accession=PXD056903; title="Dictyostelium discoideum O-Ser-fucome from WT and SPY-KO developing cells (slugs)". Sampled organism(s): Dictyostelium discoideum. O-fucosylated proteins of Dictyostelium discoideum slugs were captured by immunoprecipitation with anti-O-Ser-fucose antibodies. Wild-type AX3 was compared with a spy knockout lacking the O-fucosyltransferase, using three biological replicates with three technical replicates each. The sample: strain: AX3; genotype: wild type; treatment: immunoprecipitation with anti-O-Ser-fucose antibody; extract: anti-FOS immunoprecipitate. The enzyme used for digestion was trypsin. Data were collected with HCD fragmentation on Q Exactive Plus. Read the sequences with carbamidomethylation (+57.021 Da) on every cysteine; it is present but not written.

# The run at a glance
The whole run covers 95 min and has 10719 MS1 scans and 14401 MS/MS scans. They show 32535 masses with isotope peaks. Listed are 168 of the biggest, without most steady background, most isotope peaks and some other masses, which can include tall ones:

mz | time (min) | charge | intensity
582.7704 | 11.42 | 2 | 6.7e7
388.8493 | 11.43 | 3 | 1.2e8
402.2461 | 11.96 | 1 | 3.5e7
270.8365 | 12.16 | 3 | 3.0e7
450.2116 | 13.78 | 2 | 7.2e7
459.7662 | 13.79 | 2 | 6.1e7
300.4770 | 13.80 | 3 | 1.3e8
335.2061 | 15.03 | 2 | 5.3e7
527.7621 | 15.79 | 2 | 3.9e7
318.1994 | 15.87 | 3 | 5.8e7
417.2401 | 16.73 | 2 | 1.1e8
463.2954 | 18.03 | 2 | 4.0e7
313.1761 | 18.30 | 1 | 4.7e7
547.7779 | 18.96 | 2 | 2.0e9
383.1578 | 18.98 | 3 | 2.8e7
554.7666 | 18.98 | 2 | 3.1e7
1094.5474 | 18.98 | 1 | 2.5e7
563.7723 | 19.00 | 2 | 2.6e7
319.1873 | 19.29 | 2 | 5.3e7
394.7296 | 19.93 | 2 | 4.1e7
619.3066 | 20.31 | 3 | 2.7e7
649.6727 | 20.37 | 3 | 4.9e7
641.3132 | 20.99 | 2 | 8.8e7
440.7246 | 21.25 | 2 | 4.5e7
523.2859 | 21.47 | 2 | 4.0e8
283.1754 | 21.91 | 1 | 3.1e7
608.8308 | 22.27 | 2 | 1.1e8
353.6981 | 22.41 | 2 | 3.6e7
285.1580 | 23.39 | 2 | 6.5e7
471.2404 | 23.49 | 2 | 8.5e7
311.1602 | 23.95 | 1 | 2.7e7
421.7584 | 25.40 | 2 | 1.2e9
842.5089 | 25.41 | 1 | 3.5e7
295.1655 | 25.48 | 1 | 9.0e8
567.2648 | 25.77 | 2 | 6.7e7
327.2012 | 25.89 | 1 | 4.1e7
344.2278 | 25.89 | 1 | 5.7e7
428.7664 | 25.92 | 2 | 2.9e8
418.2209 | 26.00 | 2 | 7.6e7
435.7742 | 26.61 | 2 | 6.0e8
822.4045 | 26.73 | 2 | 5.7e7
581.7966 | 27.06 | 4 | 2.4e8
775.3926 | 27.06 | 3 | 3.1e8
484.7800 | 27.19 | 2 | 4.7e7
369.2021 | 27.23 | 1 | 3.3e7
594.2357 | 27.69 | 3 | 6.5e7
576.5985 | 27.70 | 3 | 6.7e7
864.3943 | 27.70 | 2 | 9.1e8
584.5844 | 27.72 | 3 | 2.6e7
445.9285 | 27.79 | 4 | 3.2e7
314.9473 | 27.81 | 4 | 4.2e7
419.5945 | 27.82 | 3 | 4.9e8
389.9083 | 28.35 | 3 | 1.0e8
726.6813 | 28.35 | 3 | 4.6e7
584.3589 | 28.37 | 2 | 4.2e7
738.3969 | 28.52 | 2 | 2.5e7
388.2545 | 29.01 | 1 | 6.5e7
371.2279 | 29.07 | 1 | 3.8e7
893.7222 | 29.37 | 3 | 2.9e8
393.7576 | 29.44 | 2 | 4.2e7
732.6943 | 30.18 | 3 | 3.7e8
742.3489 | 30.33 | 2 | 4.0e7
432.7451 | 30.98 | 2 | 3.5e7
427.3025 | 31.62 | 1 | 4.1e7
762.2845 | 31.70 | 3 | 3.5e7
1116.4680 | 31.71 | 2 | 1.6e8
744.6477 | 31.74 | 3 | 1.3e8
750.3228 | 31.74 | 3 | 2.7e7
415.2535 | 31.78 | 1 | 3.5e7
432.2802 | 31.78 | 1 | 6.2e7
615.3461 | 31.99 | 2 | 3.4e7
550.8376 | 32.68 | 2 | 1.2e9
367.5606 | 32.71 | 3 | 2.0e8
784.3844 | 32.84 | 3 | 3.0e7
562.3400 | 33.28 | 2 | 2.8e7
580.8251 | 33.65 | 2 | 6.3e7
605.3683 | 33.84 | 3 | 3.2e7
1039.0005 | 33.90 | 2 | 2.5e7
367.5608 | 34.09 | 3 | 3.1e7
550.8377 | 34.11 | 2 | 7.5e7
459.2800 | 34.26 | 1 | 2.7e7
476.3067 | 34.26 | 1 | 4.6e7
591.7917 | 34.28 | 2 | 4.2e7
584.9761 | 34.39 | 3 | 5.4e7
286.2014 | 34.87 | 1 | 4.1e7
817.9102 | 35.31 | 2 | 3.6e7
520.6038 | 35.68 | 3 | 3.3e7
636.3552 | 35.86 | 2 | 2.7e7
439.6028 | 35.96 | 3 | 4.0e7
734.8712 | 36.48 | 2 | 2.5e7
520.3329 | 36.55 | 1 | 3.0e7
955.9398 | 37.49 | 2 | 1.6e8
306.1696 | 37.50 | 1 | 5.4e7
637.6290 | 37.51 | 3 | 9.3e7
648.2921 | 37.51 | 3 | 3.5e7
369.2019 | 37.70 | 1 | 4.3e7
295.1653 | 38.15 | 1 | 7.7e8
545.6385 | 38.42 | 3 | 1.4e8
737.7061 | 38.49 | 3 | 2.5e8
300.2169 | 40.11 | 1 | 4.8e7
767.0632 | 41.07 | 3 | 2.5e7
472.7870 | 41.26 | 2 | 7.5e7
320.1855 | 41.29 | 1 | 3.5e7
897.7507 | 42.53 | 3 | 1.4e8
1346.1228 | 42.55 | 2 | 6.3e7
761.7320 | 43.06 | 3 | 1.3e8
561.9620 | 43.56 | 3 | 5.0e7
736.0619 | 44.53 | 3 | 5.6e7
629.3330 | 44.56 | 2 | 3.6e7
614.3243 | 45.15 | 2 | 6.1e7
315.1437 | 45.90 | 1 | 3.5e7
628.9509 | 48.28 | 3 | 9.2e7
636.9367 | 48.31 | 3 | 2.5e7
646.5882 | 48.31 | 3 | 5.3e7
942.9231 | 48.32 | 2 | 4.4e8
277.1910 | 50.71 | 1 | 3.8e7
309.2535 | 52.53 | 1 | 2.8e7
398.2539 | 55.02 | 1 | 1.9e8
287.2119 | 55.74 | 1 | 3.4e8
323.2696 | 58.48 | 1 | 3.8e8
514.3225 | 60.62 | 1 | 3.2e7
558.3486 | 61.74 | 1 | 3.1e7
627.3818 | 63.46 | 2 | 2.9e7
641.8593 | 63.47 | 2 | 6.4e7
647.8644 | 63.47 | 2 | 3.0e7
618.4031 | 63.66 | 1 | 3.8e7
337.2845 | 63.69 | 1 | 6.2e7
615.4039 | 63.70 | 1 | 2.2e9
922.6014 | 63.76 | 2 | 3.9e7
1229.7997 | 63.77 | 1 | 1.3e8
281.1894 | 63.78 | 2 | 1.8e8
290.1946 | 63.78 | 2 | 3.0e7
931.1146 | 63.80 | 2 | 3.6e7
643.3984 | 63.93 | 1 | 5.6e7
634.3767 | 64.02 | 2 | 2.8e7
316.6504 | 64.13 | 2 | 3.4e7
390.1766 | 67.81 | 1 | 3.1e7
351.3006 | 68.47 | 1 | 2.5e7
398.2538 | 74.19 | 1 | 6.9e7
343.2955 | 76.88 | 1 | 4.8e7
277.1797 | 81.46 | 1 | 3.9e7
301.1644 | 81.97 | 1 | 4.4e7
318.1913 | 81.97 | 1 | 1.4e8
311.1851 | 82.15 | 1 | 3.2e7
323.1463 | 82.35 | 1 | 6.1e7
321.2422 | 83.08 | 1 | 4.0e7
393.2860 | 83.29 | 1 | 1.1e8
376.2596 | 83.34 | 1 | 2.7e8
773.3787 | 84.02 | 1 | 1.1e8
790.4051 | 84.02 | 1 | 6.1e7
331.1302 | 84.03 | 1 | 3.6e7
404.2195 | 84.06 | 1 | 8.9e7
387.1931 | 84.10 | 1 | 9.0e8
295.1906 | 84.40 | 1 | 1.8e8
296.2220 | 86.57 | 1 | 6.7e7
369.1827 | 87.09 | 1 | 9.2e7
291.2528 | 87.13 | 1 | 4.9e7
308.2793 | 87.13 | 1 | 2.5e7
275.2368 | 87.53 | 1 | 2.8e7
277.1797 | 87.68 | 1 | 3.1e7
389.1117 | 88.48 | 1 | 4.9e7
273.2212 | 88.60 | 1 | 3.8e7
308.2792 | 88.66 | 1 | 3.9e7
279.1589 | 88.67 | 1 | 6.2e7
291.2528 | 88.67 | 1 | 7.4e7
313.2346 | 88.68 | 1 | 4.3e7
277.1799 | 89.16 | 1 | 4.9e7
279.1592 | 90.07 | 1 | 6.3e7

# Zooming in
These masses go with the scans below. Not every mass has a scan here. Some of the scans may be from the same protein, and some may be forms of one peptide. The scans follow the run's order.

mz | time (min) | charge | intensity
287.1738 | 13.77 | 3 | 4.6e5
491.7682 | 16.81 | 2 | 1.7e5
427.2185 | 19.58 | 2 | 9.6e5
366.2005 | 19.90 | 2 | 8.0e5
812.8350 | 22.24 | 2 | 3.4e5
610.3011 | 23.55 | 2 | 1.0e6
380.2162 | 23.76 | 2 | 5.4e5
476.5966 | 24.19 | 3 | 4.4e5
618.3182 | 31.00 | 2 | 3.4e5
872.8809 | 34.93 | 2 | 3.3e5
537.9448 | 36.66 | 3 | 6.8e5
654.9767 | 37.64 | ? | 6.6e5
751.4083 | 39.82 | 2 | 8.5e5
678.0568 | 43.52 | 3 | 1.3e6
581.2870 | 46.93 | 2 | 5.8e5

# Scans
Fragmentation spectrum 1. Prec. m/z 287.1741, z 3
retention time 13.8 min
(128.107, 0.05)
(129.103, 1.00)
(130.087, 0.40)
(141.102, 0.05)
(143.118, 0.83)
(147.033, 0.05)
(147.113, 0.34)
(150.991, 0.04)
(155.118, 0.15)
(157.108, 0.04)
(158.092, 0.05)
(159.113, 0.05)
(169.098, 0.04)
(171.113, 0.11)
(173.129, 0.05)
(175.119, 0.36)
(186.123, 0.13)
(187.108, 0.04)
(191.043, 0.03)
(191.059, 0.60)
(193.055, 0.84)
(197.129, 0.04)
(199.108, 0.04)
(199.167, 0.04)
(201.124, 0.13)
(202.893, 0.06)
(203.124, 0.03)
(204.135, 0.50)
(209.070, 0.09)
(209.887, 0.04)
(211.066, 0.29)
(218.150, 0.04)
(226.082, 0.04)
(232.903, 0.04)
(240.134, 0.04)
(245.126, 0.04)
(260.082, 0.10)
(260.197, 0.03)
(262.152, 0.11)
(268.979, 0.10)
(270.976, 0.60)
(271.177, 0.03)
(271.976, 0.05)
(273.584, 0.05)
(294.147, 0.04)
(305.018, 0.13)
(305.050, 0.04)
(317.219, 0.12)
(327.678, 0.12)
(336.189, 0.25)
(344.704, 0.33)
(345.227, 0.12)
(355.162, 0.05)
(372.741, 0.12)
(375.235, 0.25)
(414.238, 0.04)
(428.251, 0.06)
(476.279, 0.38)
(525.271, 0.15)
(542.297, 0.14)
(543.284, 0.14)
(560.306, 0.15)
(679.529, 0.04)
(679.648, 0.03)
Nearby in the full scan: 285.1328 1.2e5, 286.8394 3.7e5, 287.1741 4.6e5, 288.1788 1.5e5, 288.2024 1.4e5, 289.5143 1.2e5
Matched peaks: 147.113: y1 +K; 204.135: y2 +G; 317.219: y3 +L; 159.113: y3^2+; 560.306: y5 +EN; 344.704: y6^2+ +K; 171.113: b2 +GL; 428.251: b4 +KE; 542.297: b5 +N; 129.103: y1-H2O; 130.087: y1-NH3; 186.123: y2-H2O; 187.108: y2-NH3; 414.238: y4-NH3; 336.189: y6-NH3^2+; 141.102: b3-H2O^2+; 525.271: b5-NH3; 143.118: a2
Top candidate: GLKENLGK via the M+1 peak [99%]

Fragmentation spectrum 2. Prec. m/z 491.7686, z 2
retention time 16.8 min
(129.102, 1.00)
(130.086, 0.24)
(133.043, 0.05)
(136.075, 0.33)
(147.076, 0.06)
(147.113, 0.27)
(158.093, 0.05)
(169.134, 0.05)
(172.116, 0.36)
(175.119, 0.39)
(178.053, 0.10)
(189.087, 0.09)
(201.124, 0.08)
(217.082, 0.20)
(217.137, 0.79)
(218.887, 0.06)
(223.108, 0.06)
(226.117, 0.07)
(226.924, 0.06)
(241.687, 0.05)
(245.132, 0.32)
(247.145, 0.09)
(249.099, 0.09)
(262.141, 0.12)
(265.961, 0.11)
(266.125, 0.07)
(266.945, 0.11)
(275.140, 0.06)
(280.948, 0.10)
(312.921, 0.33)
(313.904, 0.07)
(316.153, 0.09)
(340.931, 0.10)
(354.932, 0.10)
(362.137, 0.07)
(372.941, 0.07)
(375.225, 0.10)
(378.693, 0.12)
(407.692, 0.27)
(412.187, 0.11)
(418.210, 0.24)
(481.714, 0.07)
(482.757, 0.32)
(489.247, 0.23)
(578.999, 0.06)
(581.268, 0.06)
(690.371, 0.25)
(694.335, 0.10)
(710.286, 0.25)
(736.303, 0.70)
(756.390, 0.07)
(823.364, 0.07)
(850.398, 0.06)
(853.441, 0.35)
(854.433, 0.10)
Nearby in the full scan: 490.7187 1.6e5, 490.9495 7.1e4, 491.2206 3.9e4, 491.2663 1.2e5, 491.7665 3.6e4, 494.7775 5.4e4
Matched peaks: 147.113: y1 +K; 262.141: y2 +D; 375.225: y3 +L; 690.371: y6 +SEV; 853.441: y7 +Y; 418.210: b7^2+; 129.102: y1-H2O; 130.086: y1-NH3; 275.140: b2-NH3; 482.757: prec-NH3^2+; 316.153: int. SEV; 136.075: imm Y
Top candidate: KYSEVLDK via the M+1 peak [99%]

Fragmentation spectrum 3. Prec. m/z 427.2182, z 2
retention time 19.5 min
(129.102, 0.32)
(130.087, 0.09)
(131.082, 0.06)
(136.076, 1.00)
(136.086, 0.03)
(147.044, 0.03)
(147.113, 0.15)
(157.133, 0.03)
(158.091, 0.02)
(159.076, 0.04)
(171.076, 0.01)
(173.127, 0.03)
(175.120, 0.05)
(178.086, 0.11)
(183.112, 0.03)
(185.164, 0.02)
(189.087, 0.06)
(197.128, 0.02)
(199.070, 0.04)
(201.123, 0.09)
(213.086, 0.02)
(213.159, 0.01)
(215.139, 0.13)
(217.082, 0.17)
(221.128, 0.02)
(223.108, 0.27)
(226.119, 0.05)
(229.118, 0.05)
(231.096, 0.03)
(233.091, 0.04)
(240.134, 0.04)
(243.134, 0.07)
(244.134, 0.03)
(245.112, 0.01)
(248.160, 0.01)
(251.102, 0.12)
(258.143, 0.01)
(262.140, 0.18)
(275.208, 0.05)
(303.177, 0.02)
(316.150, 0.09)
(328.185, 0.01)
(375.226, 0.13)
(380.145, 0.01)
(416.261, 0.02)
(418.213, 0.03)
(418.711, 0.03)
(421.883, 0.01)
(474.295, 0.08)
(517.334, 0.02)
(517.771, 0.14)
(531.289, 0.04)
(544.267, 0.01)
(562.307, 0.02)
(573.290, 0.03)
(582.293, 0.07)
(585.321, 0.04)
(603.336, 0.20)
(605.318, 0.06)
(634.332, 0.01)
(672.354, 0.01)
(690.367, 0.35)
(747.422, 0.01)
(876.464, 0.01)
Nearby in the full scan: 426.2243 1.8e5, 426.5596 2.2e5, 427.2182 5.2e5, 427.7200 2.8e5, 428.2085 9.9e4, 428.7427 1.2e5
Matched peaks: 147.113: y1 +K; 262.140: y2 +D; 375.226: y3 +L; 474.295: y4 +V; 603.336: y5 +E; 690.367: y6 +S; 251.102: b2 +YS; 380.145: b3 +E; 129.102: y1-H2O; 130.087: y1-NH3; 245.112: y2-NH3; 585.321: y5-H2O; 672.354: y6-H2O; 233.091: b2-H2O; 223.108: a2; 418.213: prec-H2O^2+; 185.164: int. VL-CO; 189.087: int. SE-CO; 199.070: int. SE-H2O; 201.123: int. EV-CO; 213.159: int. VL; 217.082: int. SE; 229.118: int. EV; 316.150: int. SEV; 328.185: int. VLD; 136.076: imm Y
Top candidate: YSEVLDK [99%]

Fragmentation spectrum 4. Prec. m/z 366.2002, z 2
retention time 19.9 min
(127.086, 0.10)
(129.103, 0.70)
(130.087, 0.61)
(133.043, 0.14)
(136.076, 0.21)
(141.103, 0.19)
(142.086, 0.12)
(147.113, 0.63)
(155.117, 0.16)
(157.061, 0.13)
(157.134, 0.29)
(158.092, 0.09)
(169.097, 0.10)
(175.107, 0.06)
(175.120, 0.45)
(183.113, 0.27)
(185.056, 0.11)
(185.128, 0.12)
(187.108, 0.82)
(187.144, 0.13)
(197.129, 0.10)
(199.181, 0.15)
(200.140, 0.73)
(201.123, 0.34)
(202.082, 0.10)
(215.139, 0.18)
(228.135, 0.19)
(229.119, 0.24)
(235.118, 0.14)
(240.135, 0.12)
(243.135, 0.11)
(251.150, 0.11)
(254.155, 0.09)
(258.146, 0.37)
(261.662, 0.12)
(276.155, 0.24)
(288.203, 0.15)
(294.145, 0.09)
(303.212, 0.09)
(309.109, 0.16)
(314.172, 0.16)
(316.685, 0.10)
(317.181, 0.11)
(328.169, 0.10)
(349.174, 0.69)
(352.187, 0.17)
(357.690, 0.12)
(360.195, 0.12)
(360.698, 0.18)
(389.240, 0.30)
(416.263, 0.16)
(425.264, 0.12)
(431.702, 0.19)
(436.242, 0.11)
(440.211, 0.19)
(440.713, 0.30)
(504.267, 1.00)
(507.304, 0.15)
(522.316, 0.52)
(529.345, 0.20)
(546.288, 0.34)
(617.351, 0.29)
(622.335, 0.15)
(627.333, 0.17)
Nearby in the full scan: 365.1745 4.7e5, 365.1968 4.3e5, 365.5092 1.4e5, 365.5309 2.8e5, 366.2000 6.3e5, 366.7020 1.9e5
Matched peaks: -
Top candidate: unidentified

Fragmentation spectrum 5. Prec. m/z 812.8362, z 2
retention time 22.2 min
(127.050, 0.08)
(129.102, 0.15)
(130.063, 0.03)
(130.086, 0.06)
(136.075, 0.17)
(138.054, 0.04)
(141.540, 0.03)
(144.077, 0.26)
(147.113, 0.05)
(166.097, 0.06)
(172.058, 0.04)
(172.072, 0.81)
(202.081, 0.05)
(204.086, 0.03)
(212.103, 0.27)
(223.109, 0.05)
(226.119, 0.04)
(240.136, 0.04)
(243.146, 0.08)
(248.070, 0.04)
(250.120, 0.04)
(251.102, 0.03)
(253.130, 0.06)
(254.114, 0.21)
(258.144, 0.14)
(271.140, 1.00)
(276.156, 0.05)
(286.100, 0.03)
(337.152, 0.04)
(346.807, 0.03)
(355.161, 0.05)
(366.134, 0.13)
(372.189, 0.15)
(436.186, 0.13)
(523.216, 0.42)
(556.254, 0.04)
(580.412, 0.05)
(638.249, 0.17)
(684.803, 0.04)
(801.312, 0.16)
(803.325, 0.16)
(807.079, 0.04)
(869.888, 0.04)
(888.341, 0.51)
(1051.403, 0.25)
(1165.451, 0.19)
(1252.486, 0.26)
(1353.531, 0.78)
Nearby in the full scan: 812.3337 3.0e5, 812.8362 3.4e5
Matched peaks: 147.113: y1 +K; 276.156: y2 +E; 436.186: y3 +C; 523.216: y4 +S; 638.249: y5 +D; 801.312: y6 +Y; 888.341: y7 +S; 1051.403: y8 +Y; 1165.451: y9 +N; 1252.486: y10 +S; 1353.531: y11 +T; 172.072: b2 +NG; 271.140: b3 +V; 372.189: b4 +T; 129.102: y1-H2O; 130.086: y1-NH3; 258.144: y2-H2O; 253.130: b3-H2O; 254.114: b3-NH3; 355.161: b4-NH3; 144.077: a2; 243.146: a3; 803.325: prec-H2O^2+; 202.081: int. SN; 223.109: int. YS-CO; 248.070: int. SC; 251.102: int. YS; 136.075: imm Y
Top candidate: NGVTSNYSYDSCEK via the M+1 peak [99%]

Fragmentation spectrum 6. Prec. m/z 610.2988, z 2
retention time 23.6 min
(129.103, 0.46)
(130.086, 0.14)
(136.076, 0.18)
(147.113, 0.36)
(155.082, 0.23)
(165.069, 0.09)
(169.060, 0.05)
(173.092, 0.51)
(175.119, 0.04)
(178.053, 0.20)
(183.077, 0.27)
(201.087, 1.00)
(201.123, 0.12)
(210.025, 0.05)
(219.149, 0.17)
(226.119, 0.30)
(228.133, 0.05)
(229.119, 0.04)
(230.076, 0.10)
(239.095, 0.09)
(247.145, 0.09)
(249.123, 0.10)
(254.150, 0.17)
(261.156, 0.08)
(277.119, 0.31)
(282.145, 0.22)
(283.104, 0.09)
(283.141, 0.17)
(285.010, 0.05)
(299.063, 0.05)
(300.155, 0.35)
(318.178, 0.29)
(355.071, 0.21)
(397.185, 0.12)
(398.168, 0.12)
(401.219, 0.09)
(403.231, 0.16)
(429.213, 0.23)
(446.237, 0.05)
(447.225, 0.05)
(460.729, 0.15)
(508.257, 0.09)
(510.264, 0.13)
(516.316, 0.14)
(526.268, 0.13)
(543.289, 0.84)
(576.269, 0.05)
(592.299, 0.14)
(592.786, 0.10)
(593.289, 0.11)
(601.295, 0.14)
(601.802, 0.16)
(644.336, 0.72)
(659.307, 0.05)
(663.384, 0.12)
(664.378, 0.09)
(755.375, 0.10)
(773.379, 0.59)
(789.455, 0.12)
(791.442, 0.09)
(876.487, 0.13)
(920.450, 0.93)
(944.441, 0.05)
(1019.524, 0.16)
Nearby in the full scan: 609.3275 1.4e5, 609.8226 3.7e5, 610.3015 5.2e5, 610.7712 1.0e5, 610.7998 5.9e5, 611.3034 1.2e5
Matched peaks: 147.113: y1 +K; 261.156: y2 +N; 318.178: y3 +G; 446.237: y4 +Q; 543.289: y5 +P; 644.336: y6 +T; 773.379: y7 +E; 920.450: y8 +F; 460.729: y8^2+; 1019.524: y9 +V; 510.264: y9^2+; 201.087: b2 +EA; 300.155: b3 +V; 447.225: b4 +F; 576.269: b5 +E; 129.103: y1-H2O; 130.086: y1-NH3; 526.268: y5-NH3; 755.375: y7-H2O; 183.077: b2-H2O; 282.145: b3-H2O; 429.213: b4-H2O; 659.307: b6-H2O; 173.092: a2; 601.295: prec-H2O^2+; 219.149: int. VF-CO; 226.119: int. PQ; 247.145: int. VF; 249.123: int. FE-CO; 277.119: int. FE; 283.141: int. PQG; 397.185: int. PQGN
Top candidate: EAVFETPQGNK [99%]

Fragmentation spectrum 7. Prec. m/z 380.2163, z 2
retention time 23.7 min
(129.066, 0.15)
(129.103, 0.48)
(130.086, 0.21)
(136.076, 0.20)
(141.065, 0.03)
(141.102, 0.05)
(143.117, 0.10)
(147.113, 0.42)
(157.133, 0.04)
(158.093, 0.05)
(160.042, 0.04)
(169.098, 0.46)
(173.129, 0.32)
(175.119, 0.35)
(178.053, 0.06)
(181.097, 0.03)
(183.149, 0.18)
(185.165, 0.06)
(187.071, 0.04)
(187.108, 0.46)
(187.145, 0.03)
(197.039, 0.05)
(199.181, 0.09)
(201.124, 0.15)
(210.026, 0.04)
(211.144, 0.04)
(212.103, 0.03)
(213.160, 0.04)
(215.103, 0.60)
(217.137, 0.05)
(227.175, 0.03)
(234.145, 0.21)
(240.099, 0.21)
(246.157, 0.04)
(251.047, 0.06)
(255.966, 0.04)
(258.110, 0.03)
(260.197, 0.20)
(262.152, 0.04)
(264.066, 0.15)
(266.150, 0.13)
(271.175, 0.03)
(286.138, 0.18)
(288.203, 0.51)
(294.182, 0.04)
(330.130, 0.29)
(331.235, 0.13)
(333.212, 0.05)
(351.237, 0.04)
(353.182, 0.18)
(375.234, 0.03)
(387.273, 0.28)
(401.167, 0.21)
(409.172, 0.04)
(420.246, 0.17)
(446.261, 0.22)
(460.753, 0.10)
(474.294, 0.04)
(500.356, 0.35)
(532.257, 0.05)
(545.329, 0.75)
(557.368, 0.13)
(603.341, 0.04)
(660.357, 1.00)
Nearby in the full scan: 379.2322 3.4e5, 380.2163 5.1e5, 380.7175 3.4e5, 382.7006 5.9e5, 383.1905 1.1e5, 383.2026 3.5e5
Matched peaks: 147.113: y1 +K; 260.197: y2 +L; 331.235: y3 +A; 446.261: y4 +D; 545.329: y5 +V; 660.357: y6 +D; 215.103: b2 +VD; 129.103: y1-H2O; 130.086: y1-NH3; 187.108: a2; 286.138: int. VDA; 330.130: int. DVD; 401.167: int. DVDA
Top candidate: VDVDALK [98%]

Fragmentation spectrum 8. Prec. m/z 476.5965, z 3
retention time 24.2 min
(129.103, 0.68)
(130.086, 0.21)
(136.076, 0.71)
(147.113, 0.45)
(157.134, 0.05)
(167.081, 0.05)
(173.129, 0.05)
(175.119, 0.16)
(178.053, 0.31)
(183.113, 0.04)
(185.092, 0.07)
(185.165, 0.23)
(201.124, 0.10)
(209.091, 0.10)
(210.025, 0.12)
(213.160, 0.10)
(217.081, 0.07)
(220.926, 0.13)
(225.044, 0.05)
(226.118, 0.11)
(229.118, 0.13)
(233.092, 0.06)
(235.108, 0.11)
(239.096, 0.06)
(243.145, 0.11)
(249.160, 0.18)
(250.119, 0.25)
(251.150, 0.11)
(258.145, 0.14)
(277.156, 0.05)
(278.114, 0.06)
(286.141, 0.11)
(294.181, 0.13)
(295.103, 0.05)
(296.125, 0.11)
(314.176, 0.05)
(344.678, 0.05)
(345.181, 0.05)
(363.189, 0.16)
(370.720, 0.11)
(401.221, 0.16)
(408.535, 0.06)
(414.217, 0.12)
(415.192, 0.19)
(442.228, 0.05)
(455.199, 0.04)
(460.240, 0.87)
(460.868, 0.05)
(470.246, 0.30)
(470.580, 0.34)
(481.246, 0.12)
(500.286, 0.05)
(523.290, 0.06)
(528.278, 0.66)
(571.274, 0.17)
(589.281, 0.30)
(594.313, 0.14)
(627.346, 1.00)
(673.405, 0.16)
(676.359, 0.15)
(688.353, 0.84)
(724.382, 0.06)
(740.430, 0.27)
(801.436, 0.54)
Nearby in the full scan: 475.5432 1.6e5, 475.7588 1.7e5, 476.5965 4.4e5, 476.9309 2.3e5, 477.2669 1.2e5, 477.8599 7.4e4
Matched peaks: 147.113: y1 +K; 363.189: y3 +SE; 460.240: y4 +P; 589.281: y5 +E; 688.353: y6 +V; 344.678: y6^2+; 801.436: y7 +I; 401.221: y7^2+; 243.145: b2 +NK; 415.192: b4 +GD; 528.278: b5 +I; 627.346: b6 +V; 314.176: b6^2+; 740.430: b7 +I; 370.720: b7^2+; 129.103: y1-H2O; 130.086: y1-NH3; 258.145: y2-H2O; 345.181: y3-H2O; 442.228: y4-H2O; 571.274: y5-H2O; 286.141: y5-H2O^2+; 226.118: b2-NH3; 500.286: a5; 167.081: int. PS-H2O; 185.092: int. PS; 185.165: int. IV-CO; 201.124: int. DI-CO; 213.160: int. IV; 217.081: int. SE; 229.118: int. DI
Top candidate: NKGDIVIVEPSEK [99%]

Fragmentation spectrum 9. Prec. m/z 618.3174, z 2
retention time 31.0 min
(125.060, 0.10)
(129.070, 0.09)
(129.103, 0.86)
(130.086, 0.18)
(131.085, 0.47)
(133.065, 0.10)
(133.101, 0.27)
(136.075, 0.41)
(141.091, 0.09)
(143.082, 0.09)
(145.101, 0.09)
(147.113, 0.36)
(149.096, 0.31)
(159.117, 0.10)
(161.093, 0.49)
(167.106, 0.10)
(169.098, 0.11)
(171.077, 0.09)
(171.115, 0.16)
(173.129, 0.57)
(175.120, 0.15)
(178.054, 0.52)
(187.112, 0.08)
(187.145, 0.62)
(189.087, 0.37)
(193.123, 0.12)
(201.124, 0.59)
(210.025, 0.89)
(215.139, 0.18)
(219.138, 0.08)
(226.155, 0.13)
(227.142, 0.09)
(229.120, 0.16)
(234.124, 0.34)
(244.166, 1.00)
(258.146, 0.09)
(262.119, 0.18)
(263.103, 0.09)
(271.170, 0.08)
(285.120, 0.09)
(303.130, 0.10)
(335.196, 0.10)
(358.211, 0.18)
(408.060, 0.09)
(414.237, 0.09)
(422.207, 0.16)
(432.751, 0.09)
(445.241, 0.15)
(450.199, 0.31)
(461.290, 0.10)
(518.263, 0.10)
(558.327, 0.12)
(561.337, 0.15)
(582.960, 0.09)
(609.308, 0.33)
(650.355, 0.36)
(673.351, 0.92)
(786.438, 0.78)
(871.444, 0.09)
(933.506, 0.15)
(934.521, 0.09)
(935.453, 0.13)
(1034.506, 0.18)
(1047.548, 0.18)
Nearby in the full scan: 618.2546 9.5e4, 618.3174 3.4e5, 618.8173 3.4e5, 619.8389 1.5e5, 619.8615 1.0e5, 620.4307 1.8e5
Matched peaks: 147.113: y1 +K; 244.166: y2 +P; 358.211: y3 +N; 445.241: y4 +S; 558.327: y5 +I; 673.351: y6 +D; 786.438: y7 +I; 933.506: y8 +F; 1047.548: y9 +N; 189.087: b2 +TS; 303.130: b3 +N; 450.199: b4 +F; 129.103: y1-H2O; 130.086: y1-NH3; 226.155: y2-H2O; 227.142: y2-NH3; 171.077: b2-H2O; 285.120: b3-H2O; 161.093: a2; 422.207: a4; 609.308: prec-H2O^2+
Top candidate: TSNFIDISNPK [99%]

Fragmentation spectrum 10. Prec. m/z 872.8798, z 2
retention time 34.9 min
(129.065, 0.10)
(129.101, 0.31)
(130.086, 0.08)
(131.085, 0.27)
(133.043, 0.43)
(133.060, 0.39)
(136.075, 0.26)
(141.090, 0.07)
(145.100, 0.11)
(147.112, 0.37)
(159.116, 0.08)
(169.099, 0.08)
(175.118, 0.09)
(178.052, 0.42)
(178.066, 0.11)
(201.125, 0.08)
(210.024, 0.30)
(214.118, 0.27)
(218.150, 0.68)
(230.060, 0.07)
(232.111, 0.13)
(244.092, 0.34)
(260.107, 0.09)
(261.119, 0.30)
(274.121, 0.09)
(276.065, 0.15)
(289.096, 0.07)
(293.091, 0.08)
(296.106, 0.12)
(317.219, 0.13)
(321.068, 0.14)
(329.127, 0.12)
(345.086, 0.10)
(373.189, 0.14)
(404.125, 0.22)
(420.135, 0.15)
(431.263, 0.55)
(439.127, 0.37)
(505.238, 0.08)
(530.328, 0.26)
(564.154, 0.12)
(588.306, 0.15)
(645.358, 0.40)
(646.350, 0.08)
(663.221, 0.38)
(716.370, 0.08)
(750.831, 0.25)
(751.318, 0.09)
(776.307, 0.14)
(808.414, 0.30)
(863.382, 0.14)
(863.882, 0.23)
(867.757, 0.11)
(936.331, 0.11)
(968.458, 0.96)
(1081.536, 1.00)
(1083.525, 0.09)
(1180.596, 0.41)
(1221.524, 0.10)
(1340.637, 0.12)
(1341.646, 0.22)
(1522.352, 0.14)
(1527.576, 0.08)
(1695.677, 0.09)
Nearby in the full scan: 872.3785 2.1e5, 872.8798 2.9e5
Matched peaks: 147.112: y1 +K; 218.150: y2 +A; 317.219: y3 +V; 431.263: y4 +N; 530.328: y5 +V; 645.358: y6 +D; 808.414: y7 +Y; 968.458: y8 +C; 1081.536: y9 +L; 1180.596: y10 +V; 1340.637: y11 +C; 750.831: y12^2+ +C; 129.065: b2 +GA; 244.092: b3 +D; 404.125: b4 +C; 564.154: b5 +C; 663.221: b6 +V; 776.307: b7 +L; 936.331: b8 +C; 129.101: y1-H2O; 130.086: y1-NH3; 201.125: y2-NH3; 863.382: prec-H2O^2+; 863.882: prec-NH3^2+; 214.118: int. VN; 232.111: int. CV-CO; 260.107: int. CV; 274.121: int. LC; 276.065: int. DC; 321.068: int. CC; 373.189: int. CVL; 420.135: int. CCV; 439.127: int. CYD; 133.043: imm C(cam); 136.075: imm Y; 1341.646: y11 13C
Top candidate: GADCCVLCYDVNVAK via the M+1 peak [99%]

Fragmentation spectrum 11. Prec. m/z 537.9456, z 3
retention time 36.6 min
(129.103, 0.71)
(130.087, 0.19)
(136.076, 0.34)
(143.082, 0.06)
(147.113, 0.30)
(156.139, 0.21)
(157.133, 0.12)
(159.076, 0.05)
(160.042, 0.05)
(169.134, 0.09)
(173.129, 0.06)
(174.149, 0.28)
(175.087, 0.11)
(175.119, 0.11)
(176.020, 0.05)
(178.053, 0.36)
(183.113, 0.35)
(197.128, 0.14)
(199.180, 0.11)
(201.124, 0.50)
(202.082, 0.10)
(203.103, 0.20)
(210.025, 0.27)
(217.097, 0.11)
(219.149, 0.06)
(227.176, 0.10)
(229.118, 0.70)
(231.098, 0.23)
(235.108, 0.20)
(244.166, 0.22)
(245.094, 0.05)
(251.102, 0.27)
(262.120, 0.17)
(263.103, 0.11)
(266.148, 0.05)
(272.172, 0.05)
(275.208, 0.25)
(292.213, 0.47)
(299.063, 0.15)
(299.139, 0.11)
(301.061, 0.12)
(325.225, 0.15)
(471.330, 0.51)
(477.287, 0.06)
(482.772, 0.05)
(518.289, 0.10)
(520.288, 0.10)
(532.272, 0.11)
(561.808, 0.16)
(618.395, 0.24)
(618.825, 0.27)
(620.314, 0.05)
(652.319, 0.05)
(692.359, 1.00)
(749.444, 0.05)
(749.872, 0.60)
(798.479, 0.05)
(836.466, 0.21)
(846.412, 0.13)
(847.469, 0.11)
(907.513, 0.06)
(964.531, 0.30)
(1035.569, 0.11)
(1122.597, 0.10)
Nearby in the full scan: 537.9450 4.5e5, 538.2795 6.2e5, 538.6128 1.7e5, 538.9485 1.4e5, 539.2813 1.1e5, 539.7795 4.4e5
Matched peaks: 147.113: y1 +K; 275.208: y2 +K; 471.330: y4 +PV; 618.395: y5 +F; 749.444: y6 +M; 836.466: y7 +S; 907.513: y8 +A; 964.531: y9 +G; 482.772: y9^2+; 1035.569: y10 +A; 518.289: y10^2+; 1122.597: y11 +S; 561.808: y11^2+; 618.825: y12^2+ +N; 692.359: y13^2+ +F; 749.872: y14^2+ +D; 229.118: b2 +LD; 129.103: y1-H2O; 130.087: y1-NH3; 201.124: a2; 532.272: prec-NH3^3+; 159.076: int. SA; 169.134: int. PV-CO; 197.128: int. PV; 202.082: int. NS; 235.108: int. DF-CO; 262.120: int. FN; 263.103: int. DF; 325.225: int. PVK
Top candidate: LDFNSAGASMFPVKK [99%]

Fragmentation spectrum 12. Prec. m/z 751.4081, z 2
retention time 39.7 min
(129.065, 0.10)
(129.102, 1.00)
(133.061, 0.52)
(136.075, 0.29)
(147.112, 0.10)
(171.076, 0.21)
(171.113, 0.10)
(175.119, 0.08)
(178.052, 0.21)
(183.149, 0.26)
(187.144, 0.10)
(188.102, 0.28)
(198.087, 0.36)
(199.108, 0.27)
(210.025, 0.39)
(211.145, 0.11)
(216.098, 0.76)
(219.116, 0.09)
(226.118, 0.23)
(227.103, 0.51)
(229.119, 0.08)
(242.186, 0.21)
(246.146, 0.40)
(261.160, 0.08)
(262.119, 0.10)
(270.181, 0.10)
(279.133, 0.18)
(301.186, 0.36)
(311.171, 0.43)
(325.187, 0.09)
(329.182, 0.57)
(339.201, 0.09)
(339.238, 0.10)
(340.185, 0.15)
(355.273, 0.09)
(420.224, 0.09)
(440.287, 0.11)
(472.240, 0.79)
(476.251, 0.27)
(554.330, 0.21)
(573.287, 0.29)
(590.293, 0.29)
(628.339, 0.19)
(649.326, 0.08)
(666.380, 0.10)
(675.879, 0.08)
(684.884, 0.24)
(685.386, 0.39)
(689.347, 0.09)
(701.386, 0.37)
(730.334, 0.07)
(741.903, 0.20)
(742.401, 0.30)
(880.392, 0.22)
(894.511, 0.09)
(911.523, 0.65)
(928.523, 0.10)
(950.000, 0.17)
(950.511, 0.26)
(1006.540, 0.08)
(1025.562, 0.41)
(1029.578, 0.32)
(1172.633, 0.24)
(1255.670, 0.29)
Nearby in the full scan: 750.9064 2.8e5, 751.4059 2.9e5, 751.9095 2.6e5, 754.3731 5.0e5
Matched peaks: 133.061: y1 +N; 246.146: y2 +I; 472.240: y4 +PE; 573.287: y5 +T; 701.386: y6 +K; 911.523: y8 +PI; 1025.562: y9 +N; 1172.633: y10 +F; 216.098: b2 +NT; 329.182: b3 +L; 476.251: b4 +F; 590.293: b5 +N; 928.523: b8 +PIK; 1029.578: b9 +T; 1255.670: b11 +PE; 628.339: b11^2+; 684.884: b12^2+ +I; 229.119: y2-NH3; 198.087: b2-H2O; 311.171: b3-H2O; 675.879: b12-H2O^2+; 188.102: a2; 301.186: a3; 741.903: prec-H2O^2+; 742.401: prec-NH3^2+; 171.113: int. TP-CO; 183.149: int. PI-CO; 199.108: int. TP; 211.145: int. PI; 227.103: int. PE; 242.186: int. IK; 261.160: int. LF; 262.119: int. FN; 325.187: int. NPI; 339.238: int. PIK; 340.185: int. PEI; 440.287: int. PIKT; 666.380: int. PIKTPE; 685.386: b12^2+ 13C
Top candidate: NTLFNPIKTPEIN via the M+1 peak [99%]

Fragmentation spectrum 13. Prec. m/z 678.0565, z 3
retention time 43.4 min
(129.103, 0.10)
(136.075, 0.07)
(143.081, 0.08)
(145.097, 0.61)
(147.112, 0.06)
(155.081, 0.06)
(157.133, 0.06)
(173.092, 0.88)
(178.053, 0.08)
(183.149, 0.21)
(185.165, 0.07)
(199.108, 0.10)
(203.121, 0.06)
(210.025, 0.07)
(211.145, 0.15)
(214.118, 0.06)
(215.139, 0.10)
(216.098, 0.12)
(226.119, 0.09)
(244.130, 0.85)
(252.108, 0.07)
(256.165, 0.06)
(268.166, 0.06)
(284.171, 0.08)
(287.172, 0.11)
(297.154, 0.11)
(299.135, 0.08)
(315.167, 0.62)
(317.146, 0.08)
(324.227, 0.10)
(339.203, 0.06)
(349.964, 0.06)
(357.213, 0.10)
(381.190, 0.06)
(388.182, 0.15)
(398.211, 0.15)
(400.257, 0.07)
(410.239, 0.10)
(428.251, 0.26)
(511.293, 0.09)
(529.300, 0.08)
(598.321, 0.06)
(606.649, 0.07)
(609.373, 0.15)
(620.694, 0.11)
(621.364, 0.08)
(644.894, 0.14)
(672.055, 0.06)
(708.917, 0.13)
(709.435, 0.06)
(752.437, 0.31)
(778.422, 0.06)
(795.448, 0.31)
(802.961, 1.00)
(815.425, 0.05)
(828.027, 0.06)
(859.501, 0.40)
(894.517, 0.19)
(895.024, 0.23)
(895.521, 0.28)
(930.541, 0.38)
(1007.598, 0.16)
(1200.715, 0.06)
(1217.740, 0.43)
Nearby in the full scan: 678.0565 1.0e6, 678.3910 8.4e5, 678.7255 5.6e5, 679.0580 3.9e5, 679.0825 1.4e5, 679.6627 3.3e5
Matched peaks: 147.112: y1 +K; 284.171: y2 +H; 398.211: y3 +N; 511.293: y4 +I; 795.448: y7 +GNL; 894.517: y8 +V; 1007.598: y9 +L; 1217.740: y11 +PI; 609.373: y11^2+; 644.894: y12^2+ +A; 708.917: y13^2+ +Q; 752.437: y14^2+ +S; 802.961: y15^2+ +T; 859.501: y16^2+ +I; 895.024: y17^2+ +A; 930.541: y18^2+ +A; 620.694: y18^3+; 173.092: b2 +TA; 244.130: b3 +A; 315.167: b4 +A; 428.251: b5 +I; 529.300: b6 +T; 815.425: b9 +SQA; 129.103: y1-H2O; 381.190: y3-NH3; 778.422: y7-NH3; 1200.715: y11-NH3; 155.081: b2-H2O; 226.119: b3-H2O; 297.154: b4-H2O; 410.239: b5-H2O; 598.321: b7-H2O; 145.097: a2; 287.172: a4; 400.257: a5; 672.055: prec-H2O^3+; 143.081: int. AA; 183.149: int. PI-CO; 211.145: int. PI; 214.118: int. AAA; 215.139: int. IT; 216.098: int. SQ; 252.108: int. NH; 256.165: int. AAI; 299.135: int. TSQ-H2O; 317.146: int. TSQ; 324.227: int. PIL; 357.213: int. AAIT; 388.182: int. TSQA; 895.521: y17^2+ 13C
Top candidate: TAAAITSQAPILVGNLINHK [99%]

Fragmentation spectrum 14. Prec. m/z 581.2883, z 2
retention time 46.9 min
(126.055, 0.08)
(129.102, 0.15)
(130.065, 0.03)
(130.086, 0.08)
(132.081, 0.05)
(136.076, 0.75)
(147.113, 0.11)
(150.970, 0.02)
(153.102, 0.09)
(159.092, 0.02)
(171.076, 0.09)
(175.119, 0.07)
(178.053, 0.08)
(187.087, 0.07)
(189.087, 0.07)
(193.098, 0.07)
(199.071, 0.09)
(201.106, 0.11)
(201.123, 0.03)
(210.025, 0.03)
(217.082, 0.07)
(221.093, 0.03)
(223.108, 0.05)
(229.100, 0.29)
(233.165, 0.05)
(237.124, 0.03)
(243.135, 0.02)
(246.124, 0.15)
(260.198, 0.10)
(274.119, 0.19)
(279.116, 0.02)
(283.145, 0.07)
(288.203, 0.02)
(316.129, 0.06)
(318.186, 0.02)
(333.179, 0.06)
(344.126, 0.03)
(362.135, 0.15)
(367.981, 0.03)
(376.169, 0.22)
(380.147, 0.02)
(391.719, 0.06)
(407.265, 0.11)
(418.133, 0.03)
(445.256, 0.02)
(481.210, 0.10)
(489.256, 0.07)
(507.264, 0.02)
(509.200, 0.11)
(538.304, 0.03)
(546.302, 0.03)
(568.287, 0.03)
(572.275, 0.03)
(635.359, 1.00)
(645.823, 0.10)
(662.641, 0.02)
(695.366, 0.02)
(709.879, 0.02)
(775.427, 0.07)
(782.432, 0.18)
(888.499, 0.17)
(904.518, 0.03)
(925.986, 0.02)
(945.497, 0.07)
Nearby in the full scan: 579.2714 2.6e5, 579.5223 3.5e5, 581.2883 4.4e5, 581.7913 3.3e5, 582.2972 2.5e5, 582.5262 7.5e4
Matched peaks: 147.113: y1 +K; 260.198: y2 +L; 407.265: y3 +F; 538.304: y4 +M; 635.359: y5 +P; 318.186: y5^2+; 782.432: y6 +F; 391.719: y6^2+; 945.497: y7 +Y; 217.082: b2 +ES; 380.147: b3 +Y; 129.102: y1-H2O; 130.086: y1-NH3; 199.071: b2-H2O; 362.135: b3-H2O; 509.200: b4-H2O; 189.087: a2; 572.275: prec-H2O^2+; 201.106: int. PM-CO; 229.100: int. PM; 279.116: int. MF; 376.169: int. FPM; 489.256: int. PMFL; 136.076: imm Y
Top candidate: ESYFPMFLK [99%]

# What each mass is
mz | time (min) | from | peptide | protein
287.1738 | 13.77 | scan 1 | GLKENLGK via the M+1 peak | sqor
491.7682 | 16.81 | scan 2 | KYSEVLDK via the M+1 peak | sqor
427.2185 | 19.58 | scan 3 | YSEVLDK | sqor
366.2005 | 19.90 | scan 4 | unknown | -
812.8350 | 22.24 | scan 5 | NGVTSNYSYDSCEK via the M+1 peak | sqor
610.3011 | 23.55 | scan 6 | EAVFETPQGNK | sqor
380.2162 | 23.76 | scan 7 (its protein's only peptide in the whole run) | VDVDALK | trxE (rests on one peptide)
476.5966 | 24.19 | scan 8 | NKGDIVIVEPSEK | sqor
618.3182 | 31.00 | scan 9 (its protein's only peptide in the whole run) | TSNFIDISNPK | ufd1 (rests on one peptide)
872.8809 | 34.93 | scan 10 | GADCCVLCYDVNVAK via the M+1 peak | rab7A
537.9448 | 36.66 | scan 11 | LDFNSAGASMFPVKK | sqor
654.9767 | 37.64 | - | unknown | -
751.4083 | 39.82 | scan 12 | NTLFNPIKTPEIN via the M+1 peak | sqor
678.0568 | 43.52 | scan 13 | TAAAITSQAPILVGNLINHK | sqor
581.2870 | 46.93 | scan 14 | ESYFPMFLK | sqor

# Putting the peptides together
- Scans 1, 2, 3, 5, 6, 8, 11, 12, 13 and 14: 10 peptides of Sulfide:quinone oxidoreductase, mitochondrial (sqor, Q54DK1). These scans cover residues 69-81, 158-179, 230-251, 275-285, 346-365, 411-419 and 440-452 of its 452 residues.